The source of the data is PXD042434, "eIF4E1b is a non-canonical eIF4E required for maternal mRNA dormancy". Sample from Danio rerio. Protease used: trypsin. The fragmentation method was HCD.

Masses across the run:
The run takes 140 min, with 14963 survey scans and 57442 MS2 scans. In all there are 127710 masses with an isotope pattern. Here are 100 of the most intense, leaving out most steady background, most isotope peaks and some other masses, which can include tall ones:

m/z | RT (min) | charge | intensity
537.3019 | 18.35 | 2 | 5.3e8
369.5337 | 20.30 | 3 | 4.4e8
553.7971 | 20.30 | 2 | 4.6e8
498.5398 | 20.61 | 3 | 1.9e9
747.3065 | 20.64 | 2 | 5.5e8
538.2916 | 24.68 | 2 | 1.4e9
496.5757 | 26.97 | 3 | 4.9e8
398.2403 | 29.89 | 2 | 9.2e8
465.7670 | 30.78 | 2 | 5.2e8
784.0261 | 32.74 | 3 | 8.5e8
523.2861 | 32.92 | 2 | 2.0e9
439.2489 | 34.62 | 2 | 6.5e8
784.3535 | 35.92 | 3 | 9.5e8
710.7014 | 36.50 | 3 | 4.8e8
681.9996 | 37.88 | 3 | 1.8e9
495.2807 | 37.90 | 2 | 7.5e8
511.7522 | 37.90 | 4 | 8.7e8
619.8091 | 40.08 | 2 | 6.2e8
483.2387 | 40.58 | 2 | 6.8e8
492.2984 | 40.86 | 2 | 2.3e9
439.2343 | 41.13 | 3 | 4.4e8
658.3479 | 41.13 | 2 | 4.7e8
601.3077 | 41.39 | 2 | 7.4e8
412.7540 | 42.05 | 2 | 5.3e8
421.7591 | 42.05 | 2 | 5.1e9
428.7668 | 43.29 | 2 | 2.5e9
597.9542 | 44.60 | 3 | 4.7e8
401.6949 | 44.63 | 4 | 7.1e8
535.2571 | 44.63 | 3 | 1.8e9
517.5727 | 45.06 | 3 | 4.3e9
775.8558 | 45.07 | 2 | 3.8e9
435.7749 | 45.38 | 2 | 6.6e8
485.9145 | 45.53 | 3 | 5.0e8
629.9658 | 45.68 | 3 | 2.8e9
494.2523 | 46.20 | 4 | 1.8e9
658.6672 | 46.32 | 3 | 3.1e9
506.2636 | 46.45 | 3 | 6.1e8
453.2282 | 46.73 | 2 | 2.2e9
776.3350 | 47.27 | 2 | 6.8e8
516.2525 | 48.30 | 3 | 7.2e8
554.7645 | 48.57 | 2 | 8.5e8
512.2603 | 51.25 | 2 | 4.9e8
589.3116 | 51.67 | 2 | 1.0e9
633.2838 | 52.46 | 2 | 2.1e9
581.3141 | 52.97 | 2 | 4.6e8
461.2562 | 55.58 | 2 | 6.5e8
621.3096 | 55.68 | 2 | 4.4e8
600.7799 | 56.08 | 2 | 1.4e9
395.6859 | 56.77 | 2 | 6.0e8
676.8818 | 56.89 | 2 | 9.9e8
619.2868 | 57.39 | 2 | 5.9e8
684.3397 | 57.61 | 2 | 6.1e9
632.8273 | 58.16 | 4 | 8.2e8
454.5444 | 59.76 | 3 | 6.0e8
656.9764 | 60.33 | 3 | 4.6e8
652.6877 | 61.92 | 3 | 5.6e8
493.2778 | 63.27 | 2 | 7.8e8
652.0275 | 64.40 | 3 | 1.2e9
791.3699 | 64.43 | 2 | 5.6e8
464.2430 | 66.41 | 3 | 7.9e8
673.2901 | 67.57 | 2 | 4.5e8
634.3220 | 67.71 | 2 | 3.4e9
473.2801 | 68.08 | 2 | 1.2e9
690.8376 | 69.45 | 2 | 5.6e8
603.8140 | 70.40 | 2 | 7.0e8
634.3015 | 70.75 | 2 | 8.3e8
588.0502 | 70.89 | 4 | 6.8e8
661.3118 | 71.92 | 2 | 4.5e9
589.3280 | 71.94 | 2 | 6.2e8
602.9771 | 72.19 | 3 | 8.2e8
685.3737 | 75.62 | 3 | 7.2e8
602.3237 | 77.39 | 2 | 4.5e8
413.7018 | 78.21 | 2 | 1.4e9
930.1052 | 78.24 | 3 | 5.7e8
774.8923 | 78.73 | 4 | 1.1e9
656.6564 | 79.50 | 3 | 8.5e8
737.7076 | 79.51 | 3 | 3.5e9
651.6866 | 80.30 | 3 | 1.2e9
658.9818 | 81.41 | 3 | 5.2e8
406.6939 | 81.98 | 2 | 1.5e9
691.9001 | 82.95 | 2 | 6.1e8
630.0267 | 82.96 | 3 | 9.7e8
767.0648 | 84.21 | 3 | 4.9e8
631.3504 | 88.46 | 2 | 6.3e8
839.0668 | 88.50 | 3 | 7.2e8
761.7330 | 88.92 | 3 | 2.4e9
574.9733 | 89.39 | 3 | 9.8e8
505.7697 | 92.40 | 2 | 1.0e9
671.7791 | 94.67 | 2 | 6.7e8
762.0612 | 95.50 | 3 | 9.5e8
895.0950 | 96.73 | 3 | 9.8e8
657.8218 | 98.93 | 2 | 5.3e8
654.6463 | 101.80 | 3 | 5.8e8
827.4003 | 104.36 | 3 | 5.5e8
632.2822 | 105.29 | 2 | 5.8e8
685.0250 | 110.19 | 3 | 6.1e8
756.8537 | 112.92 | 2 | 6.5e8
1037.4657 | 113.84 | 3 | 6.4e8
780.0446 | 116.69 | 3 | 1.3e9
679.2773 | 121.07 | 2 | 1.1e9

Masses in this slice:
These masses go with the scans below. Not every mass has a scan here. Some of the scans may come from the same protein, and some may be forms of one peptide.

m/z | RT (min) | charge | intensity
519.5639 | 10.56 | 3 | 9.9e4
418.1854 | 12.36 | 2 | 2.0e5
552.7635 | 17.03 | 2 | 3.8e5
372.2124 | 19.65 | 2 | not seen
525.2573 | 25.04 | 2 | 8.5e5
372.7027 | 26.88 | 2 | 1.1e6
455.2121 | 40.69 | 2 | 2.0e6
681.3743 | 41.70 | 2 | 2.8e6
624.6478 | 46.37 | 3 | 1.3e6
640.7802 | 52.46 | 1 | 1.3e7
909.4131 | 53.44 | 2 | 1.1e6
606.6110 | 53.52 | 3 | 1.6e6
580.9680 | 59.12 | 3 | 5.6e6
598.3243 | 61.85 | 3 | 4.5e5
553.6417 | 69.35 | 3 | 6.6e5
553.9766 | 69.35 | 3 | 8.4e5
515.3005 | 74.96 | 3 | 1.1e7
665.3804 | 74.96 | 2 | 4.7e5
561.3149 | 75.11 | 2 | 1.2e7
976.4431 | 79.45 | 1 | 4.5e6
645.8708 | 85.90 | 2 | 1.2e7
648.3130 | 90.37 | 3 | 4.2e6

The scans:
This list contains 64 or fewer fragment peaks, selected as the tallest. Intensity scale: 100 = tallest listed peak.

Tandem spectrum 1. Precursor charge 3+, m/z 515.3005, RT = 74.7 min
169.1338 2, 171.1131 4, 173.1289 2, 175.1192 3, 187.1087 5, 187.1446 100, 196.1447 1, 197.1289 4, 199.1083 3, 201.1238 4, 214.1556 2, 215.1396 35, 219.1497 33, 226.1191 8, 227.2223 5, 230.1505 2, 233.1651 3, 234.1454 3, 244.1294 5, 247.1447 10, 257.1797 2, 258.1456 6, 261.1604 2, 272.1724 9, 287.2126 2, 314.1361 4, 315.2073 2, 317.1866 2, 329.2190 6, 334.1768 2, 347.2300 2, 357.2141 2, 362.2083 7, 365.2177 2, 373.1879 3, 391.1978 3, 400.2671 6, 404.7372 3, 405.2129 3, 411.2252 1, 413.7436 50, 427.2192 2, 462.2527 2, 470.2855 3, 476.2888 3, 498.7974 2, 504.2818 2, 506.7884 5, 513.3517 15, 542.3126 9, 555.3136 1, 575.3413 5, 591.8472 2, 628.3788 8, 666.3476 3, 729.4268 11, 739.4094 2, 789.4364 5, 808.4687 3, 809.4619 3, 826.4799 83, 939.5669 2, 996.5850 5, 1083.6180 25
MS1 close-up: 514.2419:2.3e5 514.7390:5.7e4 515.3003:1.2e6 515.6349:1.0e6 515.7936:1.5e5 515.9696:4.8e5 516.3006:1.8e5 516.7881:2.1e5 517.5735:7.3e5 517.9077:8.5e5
Possible sequences:
  TLFVSGLPTDIKPR | 0.99
Protein: RNA binding protein (rbpms2b, Q7ZUL7)
Fragment annotation: 171.11 [internal GL] | 175.12 [y1] | 187.11 [internal VS] | 187.14 [a2] | 197.13 [b2-H2O] | 199.11 [internal PT] | 215.14 [b2] | 219.15 [internal FV-CO] | 226.12 [internal VSG-H2O] | 233.17 [internal LF-CO] | 244.13 [internal VSG] | 247.14 [internal FV] | 257.18 [y4²⁺] | 258.15 [internal SGL] | 261.16 [internal LF] | 272.17 [y2] | 314.14 [internal PTD] | 334.18 [internal FVS] | 357.21 [internal DIK] | 362.21 [b3] | 365.22 [y6²⁺] | 391.20 [internal FVSG] | 400.27 [y3] | 404.74 [y7-H2O²⁺] | 413.74 [y7²⁺] | 427.22 [internal LPTD] | 470.29 [y8²⁺] | 498.80 [y9²⁺] | 513.35 [y4] | 542.31 [y10²⁺] | 555.31 [internal PTDIK] | 591.85 [y11²⁺] | 628.38 [y5] | 729.43 [y6] | 808.47 [y7-H2O] | 826.48 [y7] | 939.57 [y8] | 996.59 [y9] | 1083.62 [y10]

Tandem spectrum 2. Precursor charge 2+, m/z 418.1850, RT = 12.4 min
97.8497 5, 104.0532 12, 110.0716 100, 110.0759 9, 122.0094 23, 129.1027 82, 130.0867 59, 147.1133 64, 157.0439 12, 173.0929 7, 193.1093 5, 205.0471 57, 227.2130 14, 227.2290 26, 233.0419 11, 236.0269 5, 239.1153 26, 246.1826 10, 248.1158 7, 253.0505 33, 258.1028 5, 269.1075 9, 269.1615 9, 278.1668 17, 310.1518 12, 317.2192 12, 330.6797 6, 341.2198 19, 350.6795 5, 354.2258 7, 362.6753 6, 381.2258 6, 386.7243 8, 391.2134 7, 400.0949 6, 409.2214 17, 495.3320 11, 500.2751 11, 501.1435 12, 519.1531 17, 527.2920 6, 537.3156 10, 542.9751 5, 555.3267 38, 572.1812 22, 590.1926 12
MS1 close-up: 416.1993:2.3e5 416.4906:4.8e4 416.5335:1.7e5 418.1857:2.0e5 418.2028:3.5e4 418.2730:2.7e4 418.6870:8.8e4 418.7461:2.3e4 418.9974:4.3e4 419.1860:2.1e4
Possible sequences:
  C[+45.9877]MHTAVK | 0.70
Protein: Solute carrier family 12 member 7 isoform X1 (slc12a7b, A0A8M2BA14), if the peptide is right
Fragment annotation: 104.05 [imm. M] | 110.07 [imm. H] | 122.01 [a1] | 129.10 [y1-H2O] | 130.09 [y1-NH3] | 147.11 [y1] | 173.09 [internal TA] | 239.12 [internal HT] | 246.18 [y2] | 253.05 [a2] | 269.11 [internal MH] | 269.16 [y5-H2O²⁺] | 278.17 [y5²⁺] | 310.15 [internal HTA] | 317.22 [y3] | 400.09 [b3-H2O] | 409.22 [internal HTAV] | 501.14 [b4-H2O] | 519.15 [b4] | 537.32 [y5-H2O] | 555.33 [y5] | 572.18 [b5-H2O] | 590.19 [b5]

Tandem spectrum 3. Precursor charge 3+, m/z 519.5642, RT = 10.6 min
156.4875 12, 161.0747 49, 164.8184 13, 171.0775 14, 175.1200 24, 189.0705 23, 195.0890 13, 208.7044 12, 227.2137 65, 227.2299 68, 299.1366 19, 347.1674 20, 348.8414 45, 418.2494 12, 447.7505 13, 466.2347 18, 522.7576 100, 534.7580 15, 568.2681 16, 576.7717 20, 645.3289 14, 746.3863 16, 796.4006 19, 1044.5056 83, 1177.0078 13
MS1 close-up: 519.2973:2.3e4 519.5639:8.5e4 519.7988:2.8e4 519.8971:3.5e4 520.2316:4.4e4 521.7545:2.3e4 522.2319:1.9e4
Possible sequences: unknown

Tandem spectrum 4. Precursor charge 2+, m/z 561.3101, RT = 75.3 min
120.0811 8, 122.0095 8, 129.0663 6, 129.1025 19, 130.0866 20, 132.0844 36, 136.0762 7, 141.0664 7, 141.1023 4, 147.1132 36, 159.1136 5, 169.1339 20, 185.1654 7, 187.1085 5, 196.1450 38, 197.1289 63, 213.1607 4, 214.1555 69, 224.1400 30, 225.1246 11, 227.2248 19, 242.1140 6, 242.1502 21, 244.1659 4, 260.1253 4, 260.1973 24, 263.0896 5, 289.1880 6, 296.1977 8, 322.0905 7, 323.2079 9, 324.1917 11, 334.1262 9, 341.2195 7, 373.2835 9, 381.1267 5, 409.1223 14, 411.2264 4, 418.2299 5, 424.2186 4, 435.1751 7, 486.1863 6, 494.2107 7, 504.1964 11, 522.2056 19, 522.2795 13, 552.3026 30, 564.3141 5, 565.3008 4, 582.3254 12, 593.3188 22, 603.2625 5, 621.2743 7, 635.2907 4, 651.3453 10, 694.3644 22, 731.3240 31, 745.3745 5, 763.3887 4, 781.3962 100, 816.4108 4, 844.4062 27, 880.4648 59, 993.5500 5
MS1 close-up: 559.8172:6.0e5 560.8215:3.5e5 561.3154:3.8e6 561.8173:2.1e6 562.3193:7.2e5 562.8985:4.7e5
Possible sequences:
  QLVSTAC[+45.9877]LIK | 0.90
Protein: type I protein arginine methyltransferase (prmt1, F1R3J9)
Fragment annotation: 129.10 [y1-H2O] | 130.09 [y1-NH3] | 147.11 [y1] | 159.11 [internal VS-CO] | 185.17 [internal LV-CO] | 187.11 [internal VS] | 213.16 [internal LV] | 214.16 [a2] | 224.14 [b2-H2O] | 225.12 [b2-NH3] | 242.11 [internal STA-H2O] | 242.15 [b2] | 260.13 [internal STA] | 260.20 [y2] | 263.09 [internal C[+45.9877]L] | 322.09 [internal TAC[+45.9877]] | 323.21 [b3-H2O] | 324.19 [b3-NH3] | 334.13 [internal AC[+45.9877]L] | 341.22 [b3] | 373.28 [y3] | 409.12 [internal STAC[+45.9877]] | 411.23 [b4-NH3] | 435.18 [internal TAC[+45.9877]L] | 522.28 [y4] | 552.30 [prec-H2O²⁺] | 582.33 [b6-H2O] | 593.32 [y5] | 694.36 [y6] | 731.32 [b7-H2O] | 763.39 [y7-H2O] | 781.40 [y7] | 844.41 [b8-H2O] | 880.46 [y8] | 993.55 [y9]

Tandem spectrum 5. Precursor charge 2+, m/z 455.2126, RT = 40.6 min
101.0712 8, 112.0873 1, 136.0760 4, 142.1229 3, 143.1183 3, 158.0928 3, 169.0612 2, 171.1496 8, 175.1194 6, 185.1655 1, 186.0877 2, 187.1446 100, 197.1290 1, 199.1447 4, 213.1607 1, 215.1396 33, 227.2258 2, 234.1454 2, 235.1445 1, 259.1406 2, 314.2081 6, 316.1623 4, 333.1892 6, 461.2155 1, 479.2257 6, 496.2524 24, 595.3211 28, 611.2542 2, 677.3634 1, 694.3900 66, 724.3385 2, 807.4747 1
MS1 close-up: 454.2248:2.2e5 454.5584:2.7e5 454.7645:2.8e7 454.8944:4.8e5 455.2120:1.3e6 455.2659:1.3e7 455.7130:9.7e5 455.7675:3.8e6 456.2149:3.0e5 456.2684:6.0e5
Possible sequences:
  GQLC[+45.9877]EVSK | 0.90
Protein: type I protein arginine methyltransferase (prmt1, F1R3J9)
Fragment annotation: 101.07 [imm. Q] | 158.09 [a2] | 169.06 [b2-NH3] | 186.09 [b2] | 234.15 [y2] | 611.25 [y5] | 724.34 [y6]

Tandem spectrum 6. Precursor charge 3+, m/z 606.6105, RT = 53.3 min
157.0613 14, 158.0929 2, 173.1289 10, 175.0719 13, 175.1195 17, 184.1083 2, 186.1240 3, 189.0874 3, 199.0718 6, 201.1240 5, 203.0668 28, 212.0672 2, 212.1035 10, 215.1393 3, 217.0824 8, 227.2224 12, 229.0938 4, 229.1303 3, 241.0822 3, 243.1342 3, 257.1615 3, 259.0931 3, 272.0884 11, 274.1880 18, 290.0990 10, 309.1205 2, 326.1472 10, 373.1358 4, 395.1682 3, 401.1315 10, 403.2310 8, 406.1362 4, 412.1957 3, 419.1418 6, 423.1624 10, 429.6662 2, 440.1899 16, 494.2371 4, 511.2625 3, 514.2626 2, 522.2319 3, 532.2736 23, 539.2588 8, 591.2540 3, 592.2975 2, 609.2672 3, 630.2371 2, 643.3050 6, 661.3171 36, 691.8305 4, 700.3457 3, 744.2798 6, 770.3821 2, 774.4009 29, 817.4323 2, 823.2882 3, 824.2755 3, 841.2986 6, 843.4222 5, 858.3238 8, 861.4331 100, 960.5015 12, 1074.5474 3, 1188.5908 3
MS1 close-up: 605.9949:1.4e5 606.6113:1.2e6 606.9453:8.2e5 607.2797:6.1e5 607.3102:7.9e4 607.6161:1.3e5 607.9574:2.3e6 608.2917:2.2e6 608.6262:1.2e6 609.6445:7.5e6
Possible sequences:
  SDSEPNNNVSLEEEVR | 0.99
Protein: RNA binding protein (rbpms2b, Q7ZUL7)
Fragment annotation: 158.09 [y1-NH3] | 173.13 [internal SL-CO] | 175.07 [a2] | 175.12 [y1] | 184.11 [internal PN-CO] | 189.09 [internal SE-CO] | 199.07 [internal SE-H2O] | 201.12 [internal SL] | 203.07 [b2] | 212.10 [internal PN] | 215.14 [internal LE-CO] | 217.08 [internal SE] | 229.09 [internal NN] | 241.08 [internal EE-H2O] | 243.13 [internal LE] | 257.16 [y2-NH3] | 259.09 [internal EE] | 272.09 [b3-H2O] | 274.19 [y2] | 290.10 [b3] | 326.15 [internal PNN] | 401.13 [b4-H2O] | 403.23 [y3] | 419.14 [b4] | 440.19 [internal PNNN] | 514.26 [y4-H2O] | 532.27 [y4] | 539.26 [y14³⁺] | 630.24 [b6] | 643.31 [y5-H2O] | 661.32 [y5] | 691.83 [y12-NH3²⁺] | 700.35 [y12²⁺] | 744.28 [b7] | 774.40 [y6] | 841.30 [b8-NH3] | 843.42 [y7-H2O] | 858.32 [b8] | 861.43 [y7] | 960.50 [y8] | 1074.55 [y9] | 1188.59 [y10]

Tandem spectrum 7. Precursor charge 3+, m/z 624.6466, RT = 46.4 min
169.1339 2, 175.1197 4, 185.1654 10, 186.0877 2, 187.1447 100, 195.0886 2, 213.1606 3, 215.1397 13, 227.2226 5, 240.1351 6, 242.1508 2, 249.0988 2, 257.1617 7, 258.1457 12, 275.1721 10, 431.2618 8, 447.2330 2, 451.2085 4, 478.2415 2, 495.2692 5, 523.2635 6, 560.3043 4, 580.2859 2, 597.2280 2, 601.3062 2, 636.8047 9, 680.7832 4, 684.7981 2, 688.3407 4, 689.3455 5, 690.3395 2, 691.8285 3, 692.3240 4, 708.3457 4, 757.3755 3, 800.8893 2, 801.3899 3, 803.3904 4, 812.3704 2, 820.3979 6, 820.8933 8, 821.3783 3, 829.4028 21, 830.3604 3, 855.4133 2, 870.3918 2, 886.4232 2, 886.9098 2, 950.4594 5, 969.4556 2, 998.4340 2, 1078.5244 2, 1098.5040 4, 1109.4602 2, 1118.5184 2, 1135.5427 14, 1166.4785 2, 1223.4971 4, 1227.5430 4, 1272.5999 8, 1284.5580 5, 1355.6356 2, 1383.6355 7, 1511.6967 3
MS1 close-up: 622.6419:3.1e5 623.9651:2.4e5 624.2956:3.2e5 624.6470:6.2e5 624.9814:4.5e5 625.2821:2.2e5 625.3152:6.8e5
Possible sequences:
  TLGSLQHGQFNEEGVQK | 0.99
Protein: Alpha-1,3-mannosyl-glycoprotein 4-beta-N-acetylglucosaminyltransferase C (mgat4c, Q5U3T0)
Fragment annotation: 186.09 [internal GQ] | 187.14 [a2] | 195.09 [internal HG] | 215.14 [b2] | 242.15 [internal LQ] | 257.16 [y2-H2O] | 258.15 [y2-NH3] | 275.17 [y2] | 431.26 [y4] | 451.21 [internal QHGQ] | 560.30 [y5] | 636.80 [y11²⁺] | 689.35 [y6] | 691.83 [y12-H2O²⁺] | 692.32 [y12-NH3²⁺] | 757.38 [y13²⁺] | 800.89 [y14²⁺] | 801.39 [y14²⁺ iso1] | 803.39 [y7] | 820.40 [y15-H2O²⁺] | 820.89 [y15-NH3²⁺] | 829.40 [y15²⁺] | 950.46 [y8] | 1078.52 [y9] | 1118.52 [y10-NH3] | 1135.54 [y10] | 1272.60 [y11] | 1383.64 [y12-NH3]

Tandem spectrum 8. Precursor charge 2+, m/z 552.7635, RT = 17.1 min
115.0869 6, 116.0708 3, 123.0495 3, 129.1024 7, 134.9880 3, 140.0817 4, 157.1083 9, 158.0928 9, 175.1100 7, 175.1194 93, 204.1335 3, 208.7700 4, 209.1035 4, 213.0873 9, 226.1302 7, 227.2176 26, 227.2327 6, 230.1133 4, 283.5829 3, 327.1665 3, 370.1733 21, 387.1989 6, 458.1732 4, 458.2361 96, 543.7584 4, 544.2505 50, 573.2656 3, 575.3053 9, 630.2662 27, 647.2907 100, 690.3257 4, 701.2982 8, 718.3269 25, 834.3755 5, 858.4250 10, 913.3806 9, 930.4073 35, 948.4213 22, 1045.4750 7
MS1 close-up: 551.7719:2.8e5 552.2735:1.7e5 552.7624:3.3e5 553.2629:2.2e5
Possible sequences:
  RNFNDAPDR | 0.99
Protein: Alpha-1,3-mannosyl-glycoprotein 4-beta-N-acetylglucosaminyltransferase C (mgat4c, Q5U3T0)
Fragment annotation: 157.11 [y1-H2O] | 158.09 [y1-NH3] | 175.12 [y1] | 213.09 [internal PD] | 370.17 [y3-NH3] | 387.20 [y3] | 458.24 [y4] | 543.76 [prec-H2O²⁺] | 544.25 [prec-NH3²⁺] | 573.27 [y5] | 630.27 [b5-NH3] | 647.29 [b5] | 701.30 [b6-NH3] | 718.33 [b6] | 834.38 [y7] | 913.38 [b8-NH3] | 930.41 [b8] | 948.42 [y8]

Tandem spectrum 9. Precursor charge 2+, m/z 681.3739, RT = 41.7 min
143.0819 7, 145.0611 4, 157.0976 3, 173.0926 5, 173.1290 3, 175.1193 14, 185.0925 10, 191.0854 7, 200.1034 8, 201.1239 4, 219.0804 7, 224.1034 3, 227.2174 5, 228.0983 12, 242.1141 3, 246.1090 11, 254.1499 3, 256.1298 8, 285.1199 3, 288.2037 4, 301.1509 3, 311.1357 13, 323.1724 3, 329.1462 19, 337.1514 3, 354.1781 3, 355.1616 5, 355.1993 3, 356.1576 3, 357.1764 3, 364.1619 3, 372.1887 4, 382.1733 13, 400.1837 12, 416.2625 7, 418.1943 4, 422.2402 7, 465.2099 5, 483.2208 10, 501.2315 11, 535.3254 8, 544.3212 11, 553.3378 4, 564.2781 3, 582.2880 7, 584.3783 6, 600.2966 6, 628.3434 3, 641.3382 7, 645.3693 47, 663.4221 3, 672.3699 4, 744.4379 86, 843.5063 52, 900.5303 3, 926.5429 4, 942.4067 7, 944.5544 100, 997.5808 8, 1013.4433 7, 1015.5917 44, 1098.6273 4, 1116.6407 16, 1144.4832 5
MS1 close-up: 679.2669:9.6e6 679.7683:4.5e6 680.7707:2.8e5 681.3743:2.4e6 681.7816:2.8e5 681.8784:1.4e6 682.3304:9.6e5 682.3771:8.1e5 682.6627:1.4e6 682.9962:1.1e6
Possible sequences:
  SGTTATVVTQQIR | 0.99
Protein: Plac8 onzin related protein 1 isoform X1 (ponzr1, A0AC58FZV1)
Fragment annotation: 145.06 [b2] | 173.09 [internal TA] | 173.13 [internal TV-CO] | 175.12 [y1] | 201.12 [internal TV] | 228.10 [b3-H2O] | 246.11 [b3] | 288.20 [y2] | 329.15 [b4-H2O] | 400.18 [b5-H2O] | 416.26 [y3] | 418.19 [b5] | 501.23 [b6-H2O] | 544.32 [y4] | 600.30 [b7-H2O] | 628.34 [y5-NH3] | 645.37 [y5] | 672.37 [prec-H2O²⁺] | 744.44 [y6] | 843.51 [y7] | 926.54 [y8-H2O] | 944.55 [y8] | 997.58 [y9-H2O] | 1015.59 [y9] | 1098.63 [y10-H2O] | 1116.64 [y10]

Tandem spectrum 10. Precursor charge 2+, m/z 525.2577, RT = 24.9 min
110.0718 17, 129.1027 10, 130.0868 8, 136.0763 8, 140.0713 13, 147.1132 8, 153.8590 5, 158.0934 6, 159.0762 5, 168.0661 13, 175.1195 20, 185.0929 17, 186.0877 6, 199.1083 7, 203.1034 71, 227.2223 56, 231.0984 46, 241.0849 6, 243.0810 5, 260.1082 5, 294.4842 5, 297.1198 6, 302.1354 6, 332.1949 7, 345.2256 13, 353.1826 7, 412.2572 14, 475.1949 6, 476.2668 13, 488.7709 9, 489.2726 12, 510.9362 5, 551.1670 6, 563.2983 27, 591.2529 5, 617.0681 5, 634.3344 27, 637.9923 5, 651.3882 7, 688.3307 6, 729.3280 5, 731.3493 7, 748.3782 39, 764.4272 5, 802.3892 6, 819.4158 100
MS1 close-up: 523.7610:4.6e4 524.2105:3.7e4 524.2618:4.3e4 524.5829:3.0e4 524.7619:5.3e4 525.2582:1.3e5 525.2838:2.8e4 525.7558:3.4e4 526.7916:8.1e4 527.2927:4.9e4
Possible sequences:
  TEANASMAVR | 0.99
Protein: Solute carrier family 12 member 7 isoform X1 (slc12a7b, A0A8M2BA14)
Fragment annotation: 158.09 [y1-NH3] | 159.08 [internal AS] | 175.12 [y1] | 186.09 [internal AN] | 203.10 [a2] | 231.10 [b2] | 302.14 [b3] | 345.23 [y3] | 476.27 [y4] | 563.30 [y5] | 634.33 [y6] | 731.35 [y7-NH3] | 748.38 [y7] | 802.39 [y8-NH3] | 819.42 [y8]

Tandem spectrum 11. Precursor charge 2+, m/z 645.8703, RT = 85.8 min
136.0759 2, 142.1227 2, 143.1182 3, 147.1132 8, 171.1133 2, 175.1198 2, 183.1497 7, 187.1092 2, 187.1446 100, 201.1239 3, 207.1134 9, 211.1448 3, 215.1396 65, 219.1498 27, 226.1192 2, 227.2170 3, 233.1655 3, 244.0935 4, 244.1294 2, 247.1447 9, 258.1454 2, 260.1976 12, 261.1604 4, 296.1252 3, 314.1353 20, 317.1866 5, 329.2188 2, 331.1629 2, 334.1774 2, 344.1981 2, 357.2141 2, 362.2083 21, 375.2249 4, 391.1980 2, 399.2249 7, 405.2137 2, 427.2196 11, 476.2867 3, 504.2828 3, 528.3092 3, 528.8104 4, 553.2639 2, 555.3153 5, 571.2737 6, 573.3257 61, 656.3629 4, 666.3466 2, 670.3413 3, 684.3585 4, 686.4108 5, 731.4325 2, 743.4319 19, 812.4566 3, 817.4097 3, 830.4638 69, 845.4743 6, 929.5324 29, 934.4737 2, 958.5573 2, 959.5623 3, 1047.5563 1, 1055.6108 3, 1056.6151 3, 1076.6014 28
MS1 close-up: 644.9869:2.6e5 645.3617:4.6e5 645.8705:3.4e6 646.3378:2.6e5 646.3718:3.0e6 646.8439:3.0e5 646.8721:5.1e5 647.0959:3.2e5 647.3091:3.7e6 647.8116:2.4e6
Relative to scan 1, the neutral mass is about 253.15 Da lighter. Recurring here: scan 1's b2 and b3. Shifted by that mass: scan 1's y3 to 147.11 (y1 here), y4 to 260.20 (y2 here), y5 to 375.22 (y3 here), y7 to 573.33 (y5 here), y8 to 686.41 (y6 here).
Possible sequences:
  TLFVSGLPTDIK | 0.99
Protein: RNA binding protein (rbpms2b, Q7ZUL7)
Fragment annotation: 143.12 [internal GL-CO] | 147.11 [y1] | 171.11 [internal GL] | 183.15 [internal LP-CO] | 187.11 [internal VS] | 187.14 [a2] | 211.14 [internal LP] | 215.14 [b2] | 219.15 [internal FV-CO] | 226.12 [internal VSG-H2O] | 233.17 [internal LF-CO] | 244.13 [internal VSG] | 247.14 [internal FV] | 258.15 [internal SGL] | 260.20 [y2] | 261.16 [internal LF] | 296.13 [internal PTD-H2O] | 314.14 [internal PTD] | 334.18 [internal FVS] | 344.20 [b3-H2O] | 357.21 [y3-H2O] | 362.21 [b3] | 375.22 [y3] | 391.20 [internal FVSG] | 427.22 [internal LPTD] | 555.32 [y5-H2O] | 573.33 [y5] | 686.41 [y6] | 743.43 [y7] | 812.46 [y8-H2O] | 830.46 [y8] | 929.53 [y9] | 1076.60 [y10]

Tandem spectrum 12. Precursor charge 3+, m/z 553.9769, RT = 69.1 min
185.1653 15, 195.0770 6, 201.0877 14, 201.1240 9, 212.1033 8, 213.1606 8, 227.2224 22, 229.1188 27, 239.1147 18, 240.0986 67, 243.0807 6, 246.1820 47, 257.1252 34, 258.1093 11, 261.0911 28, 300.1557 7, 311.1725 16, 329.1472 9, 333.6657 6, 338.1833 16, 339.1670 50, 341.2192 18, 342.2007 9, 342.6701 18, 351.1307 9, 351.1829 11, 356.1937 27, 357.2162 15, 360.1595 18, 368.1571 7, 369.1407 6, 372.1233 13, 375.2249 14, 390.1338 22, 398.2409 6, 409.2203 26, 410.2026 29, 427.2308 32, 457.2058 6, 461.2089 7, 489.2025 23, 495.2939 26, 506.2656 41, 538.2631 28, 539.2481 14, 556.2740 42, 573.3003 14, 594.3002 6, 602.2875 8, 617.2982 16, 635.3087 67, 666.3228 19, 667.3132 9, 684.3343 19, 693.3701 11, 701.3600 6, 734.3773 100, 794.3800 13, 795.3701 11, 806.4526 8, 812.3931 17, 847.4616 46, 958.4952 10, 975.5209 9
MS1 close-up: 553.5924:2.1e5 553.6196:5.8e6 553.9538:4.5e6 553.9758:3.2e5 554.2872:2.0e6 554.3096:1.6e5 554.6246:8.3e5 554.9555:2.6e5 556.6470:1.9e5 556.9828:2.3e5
Possible sequences:
  SQGAHLVLLNMPGPPK with an M+1 precursor | 0.40
Protein: Solute carrier family 12 member 7 isoform X1 (slc12a7b, A0A8M2BA14), if the peptide is right
Fragment annotation: 338.18 [b7-H2O²⁺] | 341.22 [y3] | 398.24 [y4] | 427.23 [y8²⁺] | 495.29 [y5] | 594.30 [b6] | 693.37 [b7] | 806.45 [b8]

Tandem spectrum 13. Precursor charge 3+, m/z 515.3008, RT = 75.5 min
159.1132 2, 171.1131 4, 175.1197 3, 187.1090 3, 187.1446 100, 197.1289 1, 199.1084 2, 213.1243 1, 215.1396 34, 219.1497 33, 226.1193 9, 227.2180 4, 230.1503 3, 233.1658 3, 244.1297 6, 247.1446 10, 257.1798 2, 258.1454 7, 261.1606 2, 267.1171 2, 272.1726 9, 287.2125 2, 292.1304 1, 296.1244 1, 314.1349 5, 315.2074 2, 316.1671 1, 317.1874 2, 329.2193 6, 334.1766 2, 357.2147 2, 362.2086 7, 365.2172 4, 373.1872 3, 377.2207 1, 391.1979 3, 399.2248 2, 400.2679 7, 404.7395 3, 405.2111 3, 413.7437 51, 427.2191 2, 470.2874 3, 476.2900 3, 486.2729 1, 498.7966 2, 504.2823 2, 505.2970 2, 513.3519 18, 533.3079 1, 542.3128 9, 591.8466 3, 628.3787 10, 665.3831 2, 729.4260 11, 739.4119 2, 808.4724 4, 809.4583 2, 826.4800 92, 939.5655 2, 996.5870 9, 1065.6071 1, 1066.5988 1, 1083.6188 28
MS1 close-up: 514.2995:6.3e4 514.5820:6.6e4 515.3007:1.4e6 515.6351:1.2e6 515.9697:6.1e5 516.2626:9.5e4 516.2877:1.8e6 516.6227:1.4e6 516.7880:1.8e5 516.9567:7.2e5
Same precursor as scan 1. The peaks in common include scan 1's y7²⁺, y8, y8²⁺, y9, y9²⁺, y10, y10²⁺ and y11²⁺.
Possible sequences:
  TLFVSGLPTDIKPR | 0.99
Protein: RNA binding protein (rbpms2b, Q7ZUL7)
Fragment annotation: 159.11 [internal VS-CO] | 171.11 [internal GL] | 175.12 [y1] | 187.11 [internal VS] | 187.14 [a2] | 197.13 [b2-H2O] | 199.11 [internal PT] | 215.14 [b2] | 219.15 [internal FV-CO] | 226.12 [internal VSG-H2O] | 233.17 [internal LF-CO] | 244.13 [internal VSG] | 247.14 [internal FV] | 257.18 [y4²⁺] | 258.15 [internal SGL] | 261.16 [internal LF] | 272.17 [y2] | 296.12 [internal PTD-H2O] | 314.13 [internal PTD] | 316.17 [internal FVS-H2O] | 334.18 [internal FVS] | 357.21 [internal DIK] | 362.21 [b3] | 365.22 [y6²⁺] | 391.20 [internal FVSG] | 400.27 [y3] | 404.74 [y7-H2O²⁺] | 413.74 [y7²⁺] | 427.22 [internal LPTD] | 470.29 [y8²⁺] | 498.80 [y9²⁺] | 513.35 [y4] | 533.31 [y10-H2O²⁺] | 542.31 [y10²⁺] | 591.85 [y11²⁺] | 628.38 [y5] | 665.38 [y12²⁺] | 729.43 [y6] | 808.47 [y7-H2O] | 809.46 [y7-NH3] | 826.48 [y7] | 939.57 [y8] | 996.59 [y9] | 1065.61 [y10-H2O] | 1066.60 [y10-NH3] | 1083.62 [y10]

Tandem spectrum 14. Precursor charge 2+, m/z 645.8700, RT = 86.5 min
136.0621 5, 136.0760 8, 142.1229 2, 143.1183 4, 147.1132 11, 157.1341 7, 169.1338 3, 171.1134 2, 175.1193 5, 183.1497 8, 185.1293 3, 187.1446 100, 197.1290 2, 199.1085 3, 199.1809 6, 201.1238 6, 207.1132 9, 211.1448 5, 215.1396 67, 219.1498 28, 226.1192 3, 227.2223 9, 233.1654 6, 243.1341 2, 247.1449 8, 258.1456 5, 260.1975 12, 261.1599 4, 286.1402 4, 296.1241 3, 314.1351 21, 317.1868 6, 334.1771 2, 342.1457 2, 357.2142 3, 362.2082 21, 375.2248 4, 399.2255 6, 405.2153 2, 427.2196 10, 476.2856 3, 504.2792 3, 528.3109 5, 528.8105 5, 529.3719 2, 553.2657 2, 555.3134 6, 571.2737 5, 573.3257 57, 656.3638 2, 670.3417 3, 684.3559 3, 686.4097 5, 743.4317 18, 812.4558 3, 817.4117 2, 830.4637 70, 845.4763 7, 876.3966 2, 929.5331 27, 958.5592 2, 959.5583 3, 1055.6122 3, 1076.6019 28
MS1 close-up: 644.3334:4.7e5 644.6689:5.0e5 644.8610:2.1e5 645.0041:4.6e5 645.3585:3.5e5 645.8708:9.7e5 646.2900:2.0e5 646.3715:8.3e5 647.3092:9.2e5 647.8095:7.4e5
The same precursor as scan 11. Shared peaks include that scan's y2, y3, y5, y6, y7, y8, y9 and y10.
Possible sequences:
  TLFVSGLPTDIK | 0.99
Protein: RNA binding protein (rbpms2b, Q7ZUL7)
Fragment annotation: 143.12 [internal GL-CO] | 147.11 [y1] | 171.11 [internal GL] | 183.15 [internal LP-CO] | 187.14 [a2] | 197.13 [b2-H2O] | 199.11 [internal PT] | 211.14 [internal LP] | 215.14 [b2] | 219.15 [internal FV-CO] | 233.17 [internal LF-CO] | 247.14 [internal FV] | 258.15 [internal SGL] | 260.20 [y2] | 261.16 [internal LF] | 296.12 [internal PTD-H2O] | 314.14 [internal PTD] | 334.18 [internal FVS] | 357.21 [y3-H2O] | 362.21 [b3] | 375.22 [y3] | 427.22 [internal LPTD] | 555.31 [y5-H2O] | 573.33 [y5] | 686.41 [y6] | 743.43 [y7] | 812.46 [y8-H2O] | 830.46 [y8] | 929.53 [y9] | 1076.60 [y10]

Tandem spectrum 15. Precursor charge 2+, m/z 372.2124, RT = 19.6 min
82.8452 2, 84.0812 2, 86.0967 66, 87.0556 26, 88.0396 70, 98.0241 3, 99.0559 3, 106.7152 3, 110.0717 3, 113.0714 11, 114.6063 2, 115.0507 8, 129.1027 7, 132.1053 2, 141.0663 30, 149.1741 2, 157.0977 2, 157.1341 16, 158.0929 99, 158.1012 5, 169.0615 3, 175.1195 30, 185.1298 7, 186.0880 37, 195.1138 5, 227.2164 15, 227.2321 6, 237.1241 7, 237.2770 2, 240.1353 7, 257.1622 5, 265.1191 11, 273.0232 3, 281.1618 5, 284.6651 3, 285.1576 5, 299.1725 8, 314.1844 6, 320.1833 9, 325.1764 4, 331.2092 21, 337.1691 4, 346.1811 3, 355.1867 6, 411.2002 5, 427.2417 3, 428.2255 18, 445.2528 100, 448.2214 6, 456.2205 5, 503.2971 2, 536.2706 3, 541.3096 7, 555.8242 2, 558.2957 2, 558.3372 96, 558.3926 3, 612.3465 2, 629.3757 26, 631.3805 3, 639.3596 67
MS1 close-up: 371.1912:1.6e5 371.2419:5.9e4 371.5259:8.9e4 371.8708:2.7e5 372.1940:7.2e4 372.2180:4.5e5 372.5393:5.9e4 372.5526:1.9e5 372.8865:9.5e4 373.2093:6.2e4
Possible sequences:
  NALNGVR | 0.99
Protein: RNA binding protein (rbpms2b, Q7ZUL7)
Fragment annotation: 86.10 [imm. L/I] | 87.06 [a1] | 129.10 [internal GV-CO] | 157.10 [internal GV] | 157.13 [internal AL-CO] | 158.09 [a2] | 169.06 [b2-NH3] | 175.12 [y1] | 185.13 [internal AL] | 186.09 [b2] | 257.16 [y2-NH3] | 281.16 [b3-H2O] | 285.16 [internal LNG] | 299.17 [b3] | 314.18 [y3-NH3] | 331.21 [y3] | 427.24 [y4-H2O] | 428.23 [y4-NH3] | 445.25 [y4] | 541.31 [y5-NH3] | 558.34 [y5] | 612.35 [y6-NH3] | 629.38 [y6]

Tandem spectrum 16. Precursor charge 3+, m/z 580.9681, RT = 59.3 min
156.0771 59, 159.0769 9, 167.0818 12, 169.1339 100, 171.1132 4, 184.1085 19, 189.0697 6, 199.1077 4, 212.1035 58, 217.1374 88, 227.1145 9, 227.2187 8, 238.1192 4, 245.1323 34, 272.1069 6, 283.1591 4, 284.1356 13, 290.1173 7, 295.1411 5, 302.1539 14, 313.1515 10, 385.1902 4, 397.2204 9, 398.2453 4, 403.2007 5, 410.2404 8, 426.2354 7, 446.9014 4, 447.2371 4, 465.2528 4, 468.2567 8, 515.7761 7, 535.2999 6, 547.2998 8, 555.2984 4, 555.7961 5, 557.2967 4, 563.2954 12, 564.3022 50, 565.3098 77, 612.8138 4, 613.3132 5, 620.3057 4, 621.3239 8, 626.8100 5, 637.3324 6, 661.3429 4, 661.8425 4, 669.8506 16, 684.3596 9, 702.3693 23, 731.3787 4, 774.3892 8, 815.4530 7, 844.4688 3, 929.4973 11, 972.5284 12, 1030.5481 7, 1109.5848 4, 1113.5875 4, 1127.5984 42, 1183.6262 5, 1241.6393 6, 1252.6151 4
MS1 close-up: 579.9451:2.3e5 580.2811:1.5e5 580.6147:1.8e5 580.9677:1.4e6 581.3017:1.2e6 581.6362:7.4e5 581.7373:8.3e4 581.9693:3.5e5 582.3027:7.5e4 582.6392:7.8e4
Possible sequences:
  LMGTPNPTNIHPALGAH | 0.99
Protein: RNA binding protein (rbpms2b, Q7ZUL7)
Fragment annotation: 156.08 [y1] | 159.08 [internal GT] | 171.11 [internal LG] | 184.11 [internal PN-CO] | 189.07 [internal MG] | 199.11 [internal TP] | 212.10 [internal PN] | 217.14 [a2] | 227.11 [y2] | 245.13 [b2] | 272.11 [internal MGT-H2O] | 283.16 [y6²⁺] | 284.14 [y3] | 290.12 [internal MGT] | 295.14 [internal TPN-H2O] | 302.15 [b3] | 313.15 [internal TPN] | 385.19 [b4-H2O] | 397.22 [y4] | 403.20 [b4] | 410.24 [internal PALGA] | 426.24 [internal PTNI] | 465.25 [y9²⁺] | 468.26 [y5] | 515.78 [y10²⁺] | 555.30 [y11-H2O²⁺] | 555.80 [y11-H2O²⁺ iso1] | 563.30 [internal PTNIH] | 564.30 [y11²⁺] | 565.31 [y6] | 612.81 [y12-NH3²⁺] | 613.31 [y12-NH3²⁺ iso1] | 621.32 [y12²⁺] | 637.33 [internal PNPTNI] | 661.34 [y13-NH3²⁺] | 661.84 [y13-NH3²⁺ iso1] | 669.85 [y13²⁺] | 702.37 [y7] | 815.45 [y8] | 929.50 [y9] | 1030.55 [y10] | 1109.58 [y11-H2O] | 1127.60 [y11] | 1241.64 [y12]

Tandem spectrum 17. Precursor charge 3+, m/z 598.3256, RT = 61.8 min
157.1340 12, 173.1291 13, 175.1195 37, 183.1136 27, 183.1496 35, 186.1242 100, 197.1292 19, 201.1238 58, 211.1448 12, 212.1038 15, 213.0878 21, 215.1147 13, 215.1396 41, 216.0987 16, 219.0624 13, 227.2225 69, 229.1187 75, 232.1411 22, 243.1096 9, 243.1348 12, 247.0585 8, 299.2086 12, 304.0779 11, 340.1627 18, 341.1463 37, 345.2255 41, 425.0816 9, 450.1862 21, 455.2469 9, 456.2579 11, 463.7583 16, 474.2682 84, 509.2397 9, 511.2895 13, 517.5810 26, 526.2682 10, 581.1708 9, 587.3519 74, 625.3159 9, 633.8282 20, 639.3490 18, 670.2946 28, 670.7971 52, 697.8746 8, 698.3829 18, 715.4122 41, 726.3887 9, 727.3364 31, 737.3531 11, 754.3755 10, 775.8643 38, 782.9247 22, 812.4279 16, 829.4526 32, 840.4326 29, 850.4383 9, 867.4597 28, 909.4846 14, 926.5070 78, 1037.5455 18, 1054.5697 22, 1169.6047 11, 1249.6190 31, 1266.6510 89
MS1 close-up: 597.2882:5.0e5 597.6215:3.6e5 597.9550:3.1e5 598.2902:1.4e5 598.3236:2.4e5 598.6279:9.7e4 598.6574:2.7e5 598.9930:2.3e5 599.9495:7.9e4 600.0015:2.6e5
Possible sequences:
  IDLGKPDQPNQIELGR | 0.99
Protein: Vacuolar protein sorting-associated protein 18 homolog (vps18, P59015)
Fragment annotation: 175.12 [y1] | 186.12 [internal GK] | 201.12 [a2] | 212.10 [internal PN] | 213.09 [internal PD] | 215.11 [y2-NH3] | 215.14 [internal IE-CO] | 229.12 [b2] | 232.14 [y2] | 243.11 [internal NQ] | 243.13 [internal IE] | 299.21 [internal LGK] | 340.16 [internal QPN] | 341.15 [internal PDQ] | 345.23 [y3] | 455.25 [y8-NH3²⁺] | 456.26 [y4-H2O] | 463.76 [y8²⁺] | 474.27 [y4] | 587.35 [y5] | 625.32 [y11-NH3²⁺] | 633.83 [y11²⁺] | 697.87 [y12²⁺] | 698.38 [y6-NH3] | 715.41 [y6] | 726.39 [y13²⁺] | 782.92 [y14²⁺] | 812.43 [y7-NH3] | 829.45 [y7] | 850.44 [b8-NH3] | 867.46 [b8] | 909.48 [y8-NH3] | 926.51 [y8] | 1037.55 [y9-NH3] | 1054.57 [y9] | 1169.60 [y10] | 1249.62 [y11-NH3] | 1266.65 [y11]

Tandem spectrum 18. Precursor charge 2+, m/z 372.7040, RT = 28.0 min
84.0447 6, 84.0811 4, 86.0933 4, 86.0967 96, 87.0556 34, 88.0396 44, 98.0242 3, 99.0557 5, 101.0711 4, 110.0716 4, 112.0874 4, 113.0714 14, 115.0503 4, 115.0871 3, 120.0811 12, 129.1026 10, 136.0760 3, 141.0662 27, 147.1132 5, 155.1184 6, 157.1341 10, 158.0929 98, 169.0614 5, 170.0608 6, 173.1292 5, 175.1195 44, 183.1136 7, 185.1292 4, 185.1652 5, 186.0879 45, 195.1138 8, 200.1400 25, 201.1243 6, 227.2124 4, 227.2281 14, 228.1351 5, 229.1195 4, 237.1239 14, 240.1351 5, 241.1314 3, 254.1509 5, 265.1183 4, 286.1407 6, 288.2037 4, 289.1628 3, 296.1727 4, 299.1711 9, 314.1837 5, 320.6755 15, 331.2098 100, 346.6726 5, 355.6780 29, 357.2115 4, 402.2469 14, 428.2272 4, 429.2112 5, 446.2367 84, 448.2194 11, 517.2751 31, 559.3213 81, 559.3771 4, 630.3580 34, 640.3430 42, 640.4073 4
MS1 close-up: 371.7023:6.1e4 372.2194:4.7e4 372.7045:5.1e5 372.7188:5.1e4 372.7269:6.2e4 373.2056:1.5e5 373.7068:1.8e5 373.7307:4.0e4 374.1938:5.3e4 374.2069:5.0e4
Against scan 15, the neutral mass is about 0.98 Da heavier. Recurring here: that scan's b2, b3, y1 and y3. Moved by the same mass: that scan's y4 to 446.24, y5 to 559.32, y6 to 630.36.
Possible sequences:
  NALN[Deamidated]GVR | 0.99
Protein: RNA binding protein (rbpms2b, Q7ZUL7)
Fragment annotation: 86.10 [imm. L/I] | 87.06 [a1] | 112.09 [imm. R-NH3] | 157.13 [internal AL-CO] | 158.09 [a2] | 169.06 [b2-NH3] | 175.12 [y1] | 185.13 [internal AL] | 186.09 [b2] | 201.12 [internal LN[Deamidated]-CO] | 229.12 [internal LN[Deamidated]] | 286.14 [internal LN[Deamidated]G] | 299.17 [b3] | 314.18 [y3-NH3] | 331.21 [y3] | 428.23 [y4-H2O] | 429.21 [y4-NH3] | 446.24 [y4] | 559.32 [y5] | 630.36 [y6]

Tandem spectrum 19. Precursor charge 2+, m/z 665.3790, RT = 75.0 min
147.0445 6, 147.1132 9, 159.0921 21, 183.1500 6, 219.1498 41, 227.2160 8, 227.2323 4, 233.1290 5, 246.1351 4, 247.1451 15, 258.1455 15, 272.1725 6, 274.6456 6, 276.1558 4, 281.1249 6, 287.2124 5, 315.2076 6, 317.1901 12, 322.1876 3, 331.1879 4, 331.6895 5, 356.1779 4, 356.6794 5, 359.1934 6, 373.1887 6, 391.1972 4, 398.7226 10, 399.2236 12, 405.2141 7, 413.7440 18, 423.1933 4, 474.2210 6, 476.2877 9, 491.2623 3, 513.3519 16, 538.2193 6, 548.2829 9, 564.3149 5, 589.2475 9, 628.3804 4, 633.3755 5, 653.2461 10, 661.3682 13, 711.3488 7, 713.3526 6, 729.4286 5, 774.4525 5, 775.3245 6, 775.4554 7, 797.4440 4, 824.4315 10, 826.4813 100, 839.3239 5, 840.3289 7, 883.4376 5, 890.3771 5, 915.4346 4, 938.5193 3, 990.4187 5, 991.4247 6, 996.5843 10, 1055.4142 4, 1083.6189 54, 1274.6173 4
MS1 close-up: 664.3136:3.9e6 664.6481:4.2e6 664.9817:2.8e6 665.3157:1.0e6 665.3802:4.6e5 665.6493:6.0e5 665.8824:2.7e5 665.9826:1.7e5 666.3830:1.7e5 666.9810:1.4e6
Relative to scan 1, the neutral mass is about 214.14 Da lighter. The two peak together, so the shorter may have broken off the longer in the ion source. The peaks in common include that scan's y2, y4, y5, y6, y7, y7²⁺, y9 and y10.
Possible sequences:
  FVSGLPTDIKPR | 0.99
Protein: RNA binding protein (rbpms2b, Q7ZUL7)
Fragment annotation: 219.15 [a2] | 247.15 [b2] | 258.15 [internal SGL] | 272.17 [y2] | 373.19 [b4-H2O] | 391.20 [b4] | 413.74 [y7²⁺] | 513.35 [y4] | 628.38 [y5] | 729.43 [y6] | 826.48 [y7] | 996.58 [y9] | 1083.62 [y10]

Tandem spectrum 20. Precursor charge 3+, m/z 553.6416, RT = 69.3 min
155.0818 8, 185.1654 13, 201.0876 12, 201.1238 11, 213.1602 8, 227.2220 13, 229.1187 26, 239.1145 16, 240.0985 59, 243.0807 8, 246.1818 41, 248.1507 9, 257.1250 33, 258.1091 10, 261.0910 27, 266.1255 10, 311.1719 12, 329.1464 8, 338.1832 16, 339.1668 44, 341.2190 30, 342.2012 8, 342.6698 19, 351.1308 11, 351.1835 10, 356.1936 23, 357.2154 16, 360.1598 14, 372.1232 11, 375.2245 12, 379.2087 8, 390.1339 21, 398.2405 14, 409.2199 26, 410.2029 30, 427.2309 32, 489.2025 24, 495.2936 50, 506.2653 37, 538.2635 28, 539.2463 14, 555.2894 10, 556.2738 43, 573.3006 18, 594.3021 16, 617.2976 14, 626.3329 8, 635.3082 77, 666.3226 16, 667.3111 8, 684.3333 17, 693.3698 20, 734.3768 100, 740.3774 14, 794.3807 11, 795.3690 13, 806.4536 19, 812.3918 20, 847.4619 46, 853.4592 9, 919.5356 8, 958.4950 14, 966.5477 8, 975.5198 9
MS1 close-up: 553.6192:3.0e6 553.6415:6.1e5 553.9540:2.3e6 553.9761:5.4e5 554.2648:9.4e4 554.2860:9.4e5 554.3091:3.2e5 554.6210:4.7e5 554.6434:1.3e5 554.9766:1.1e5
Possible sequences:
  SQGAHLVLLNMPGPPK | 0.99
Protein: Solute carrier family 12 member 7 isoform X1 (slc12a7b, A0A8M2BA14)
Fragment annotation: 248.15 [y5²⁺] | 338.18 [b7-H2O²⁺] | 341.22 [y3] | 398.24 [y4] | 427.23 [y8²⁺] | 495.29 [y5] | 594.30 [b6] | 626.33 [y6] | 693.37 [b7] | 740.38 [y7] | 806.45 [b8] | 853.46 [y8] | 919.54 [b9] | 966.55 [y9]
Probably co-isolated: QQVAEQQLVEMEVK (3+, m/z 553.62): 246.18 [y2] | 257.13 [b2] | 356.19 [b3] | 375.22 [y3] | 506.27 [y4] | 556.27 [b5] | 635.31 [y5] | 684.33 [b6] | 734.38 [y6] | 812.39 [b7] | 847.46 [y7] | 975.52 [y8]

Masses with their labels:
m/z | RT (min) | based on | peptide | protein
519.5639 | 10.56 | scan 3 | unlabelled | -
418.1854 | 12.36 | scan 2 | C[+45.9877]MHTAVK (uncertain) | slc12a7b, if the peptide is right
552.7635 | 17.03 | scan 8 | RNFNDAPDR | mgat4c
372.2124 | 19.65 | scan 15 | NALNGVR | rbpms2b
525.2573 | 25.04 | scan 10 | TEANASMAVR | slc12a7b
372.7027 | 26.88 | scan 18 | NALN[Deamidated]GVR | rbpms2b
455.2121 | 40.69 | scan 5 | GQLC[+45.9877]EVSK | prmt1
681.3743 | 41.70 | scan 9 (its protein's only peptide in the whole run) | SGTTATVVTQQIR | ponzr1 (rests on one peptide)
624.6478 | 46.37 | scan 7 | TLGSLQHGQFNEEGVQK | mgat4c
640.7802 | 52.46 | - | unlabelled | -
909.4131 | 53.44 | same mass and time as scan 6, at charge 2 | SDSEPNNNVSLEEEVR | rbpms2b
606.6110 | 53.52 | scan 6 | SDSEPNNNVSLEEEVR | rbpms2b
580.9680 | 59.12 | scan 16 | LMGTPNPTNIHPALGAH | rbpms2b
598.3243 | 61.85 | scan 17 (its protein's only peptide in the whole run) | IDLGKPDQPNQIELGR | vps18 (rests on one peptide)
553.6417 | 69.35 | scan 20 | SQGAHLVLLNMPGPPK | slc12a7b
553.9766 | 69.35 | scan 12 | SQGAHLVLLNMPGPPK with an M+1 precursor (only a guess) | slc12a7b, if the peptide is right
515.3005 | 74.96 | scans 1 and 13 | TLFVSGLPTDIKPR | rbpms2b
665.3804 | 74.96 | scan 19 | FVSGLPTDIKPR | rbpms2b
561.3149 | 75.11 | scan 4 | QLVSTAC[+45.9877]LIK | prmt1
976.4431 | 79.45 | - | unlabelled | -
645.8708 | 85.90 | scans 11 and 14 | TLFVSGLPTDIK | rbpms2b
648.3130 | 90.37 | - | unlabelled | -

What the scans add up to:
- Scans 1, 6, 11, 13, 14, 15, 16, 18 and 19: 6 peptides of RNA binding protein (rbpms2b, Q7ZUL7). These scans cover residues 5-34, 75-81 and 106-122 of its 200 residues.
- Scans 4 and 5: 2 peptides of type I protein arginine methyltransferase (prmt1, F1R3J9). These scans cover residues 221-230 and 334-341 of its 348 residues.
- Scans 7 and 8: 2 peptides of Alpha-1,3-mannosyl-glycoprotein 4-beta-N-acetylglucosaminyltransferase C (mgat4c, Q5U3T0). These scans cover residues 161-169 and 401-417 of its 454 residues.
- Scans 10 and 20: 2 peptides of Solute carrier family 12 member 7 isoform X1 (slc12a7b, A0A8M2BA14). These scans cover residues 1043-1052 and 1086-1101 of its 1138 residues. Scans 2 and 12 may belong here too.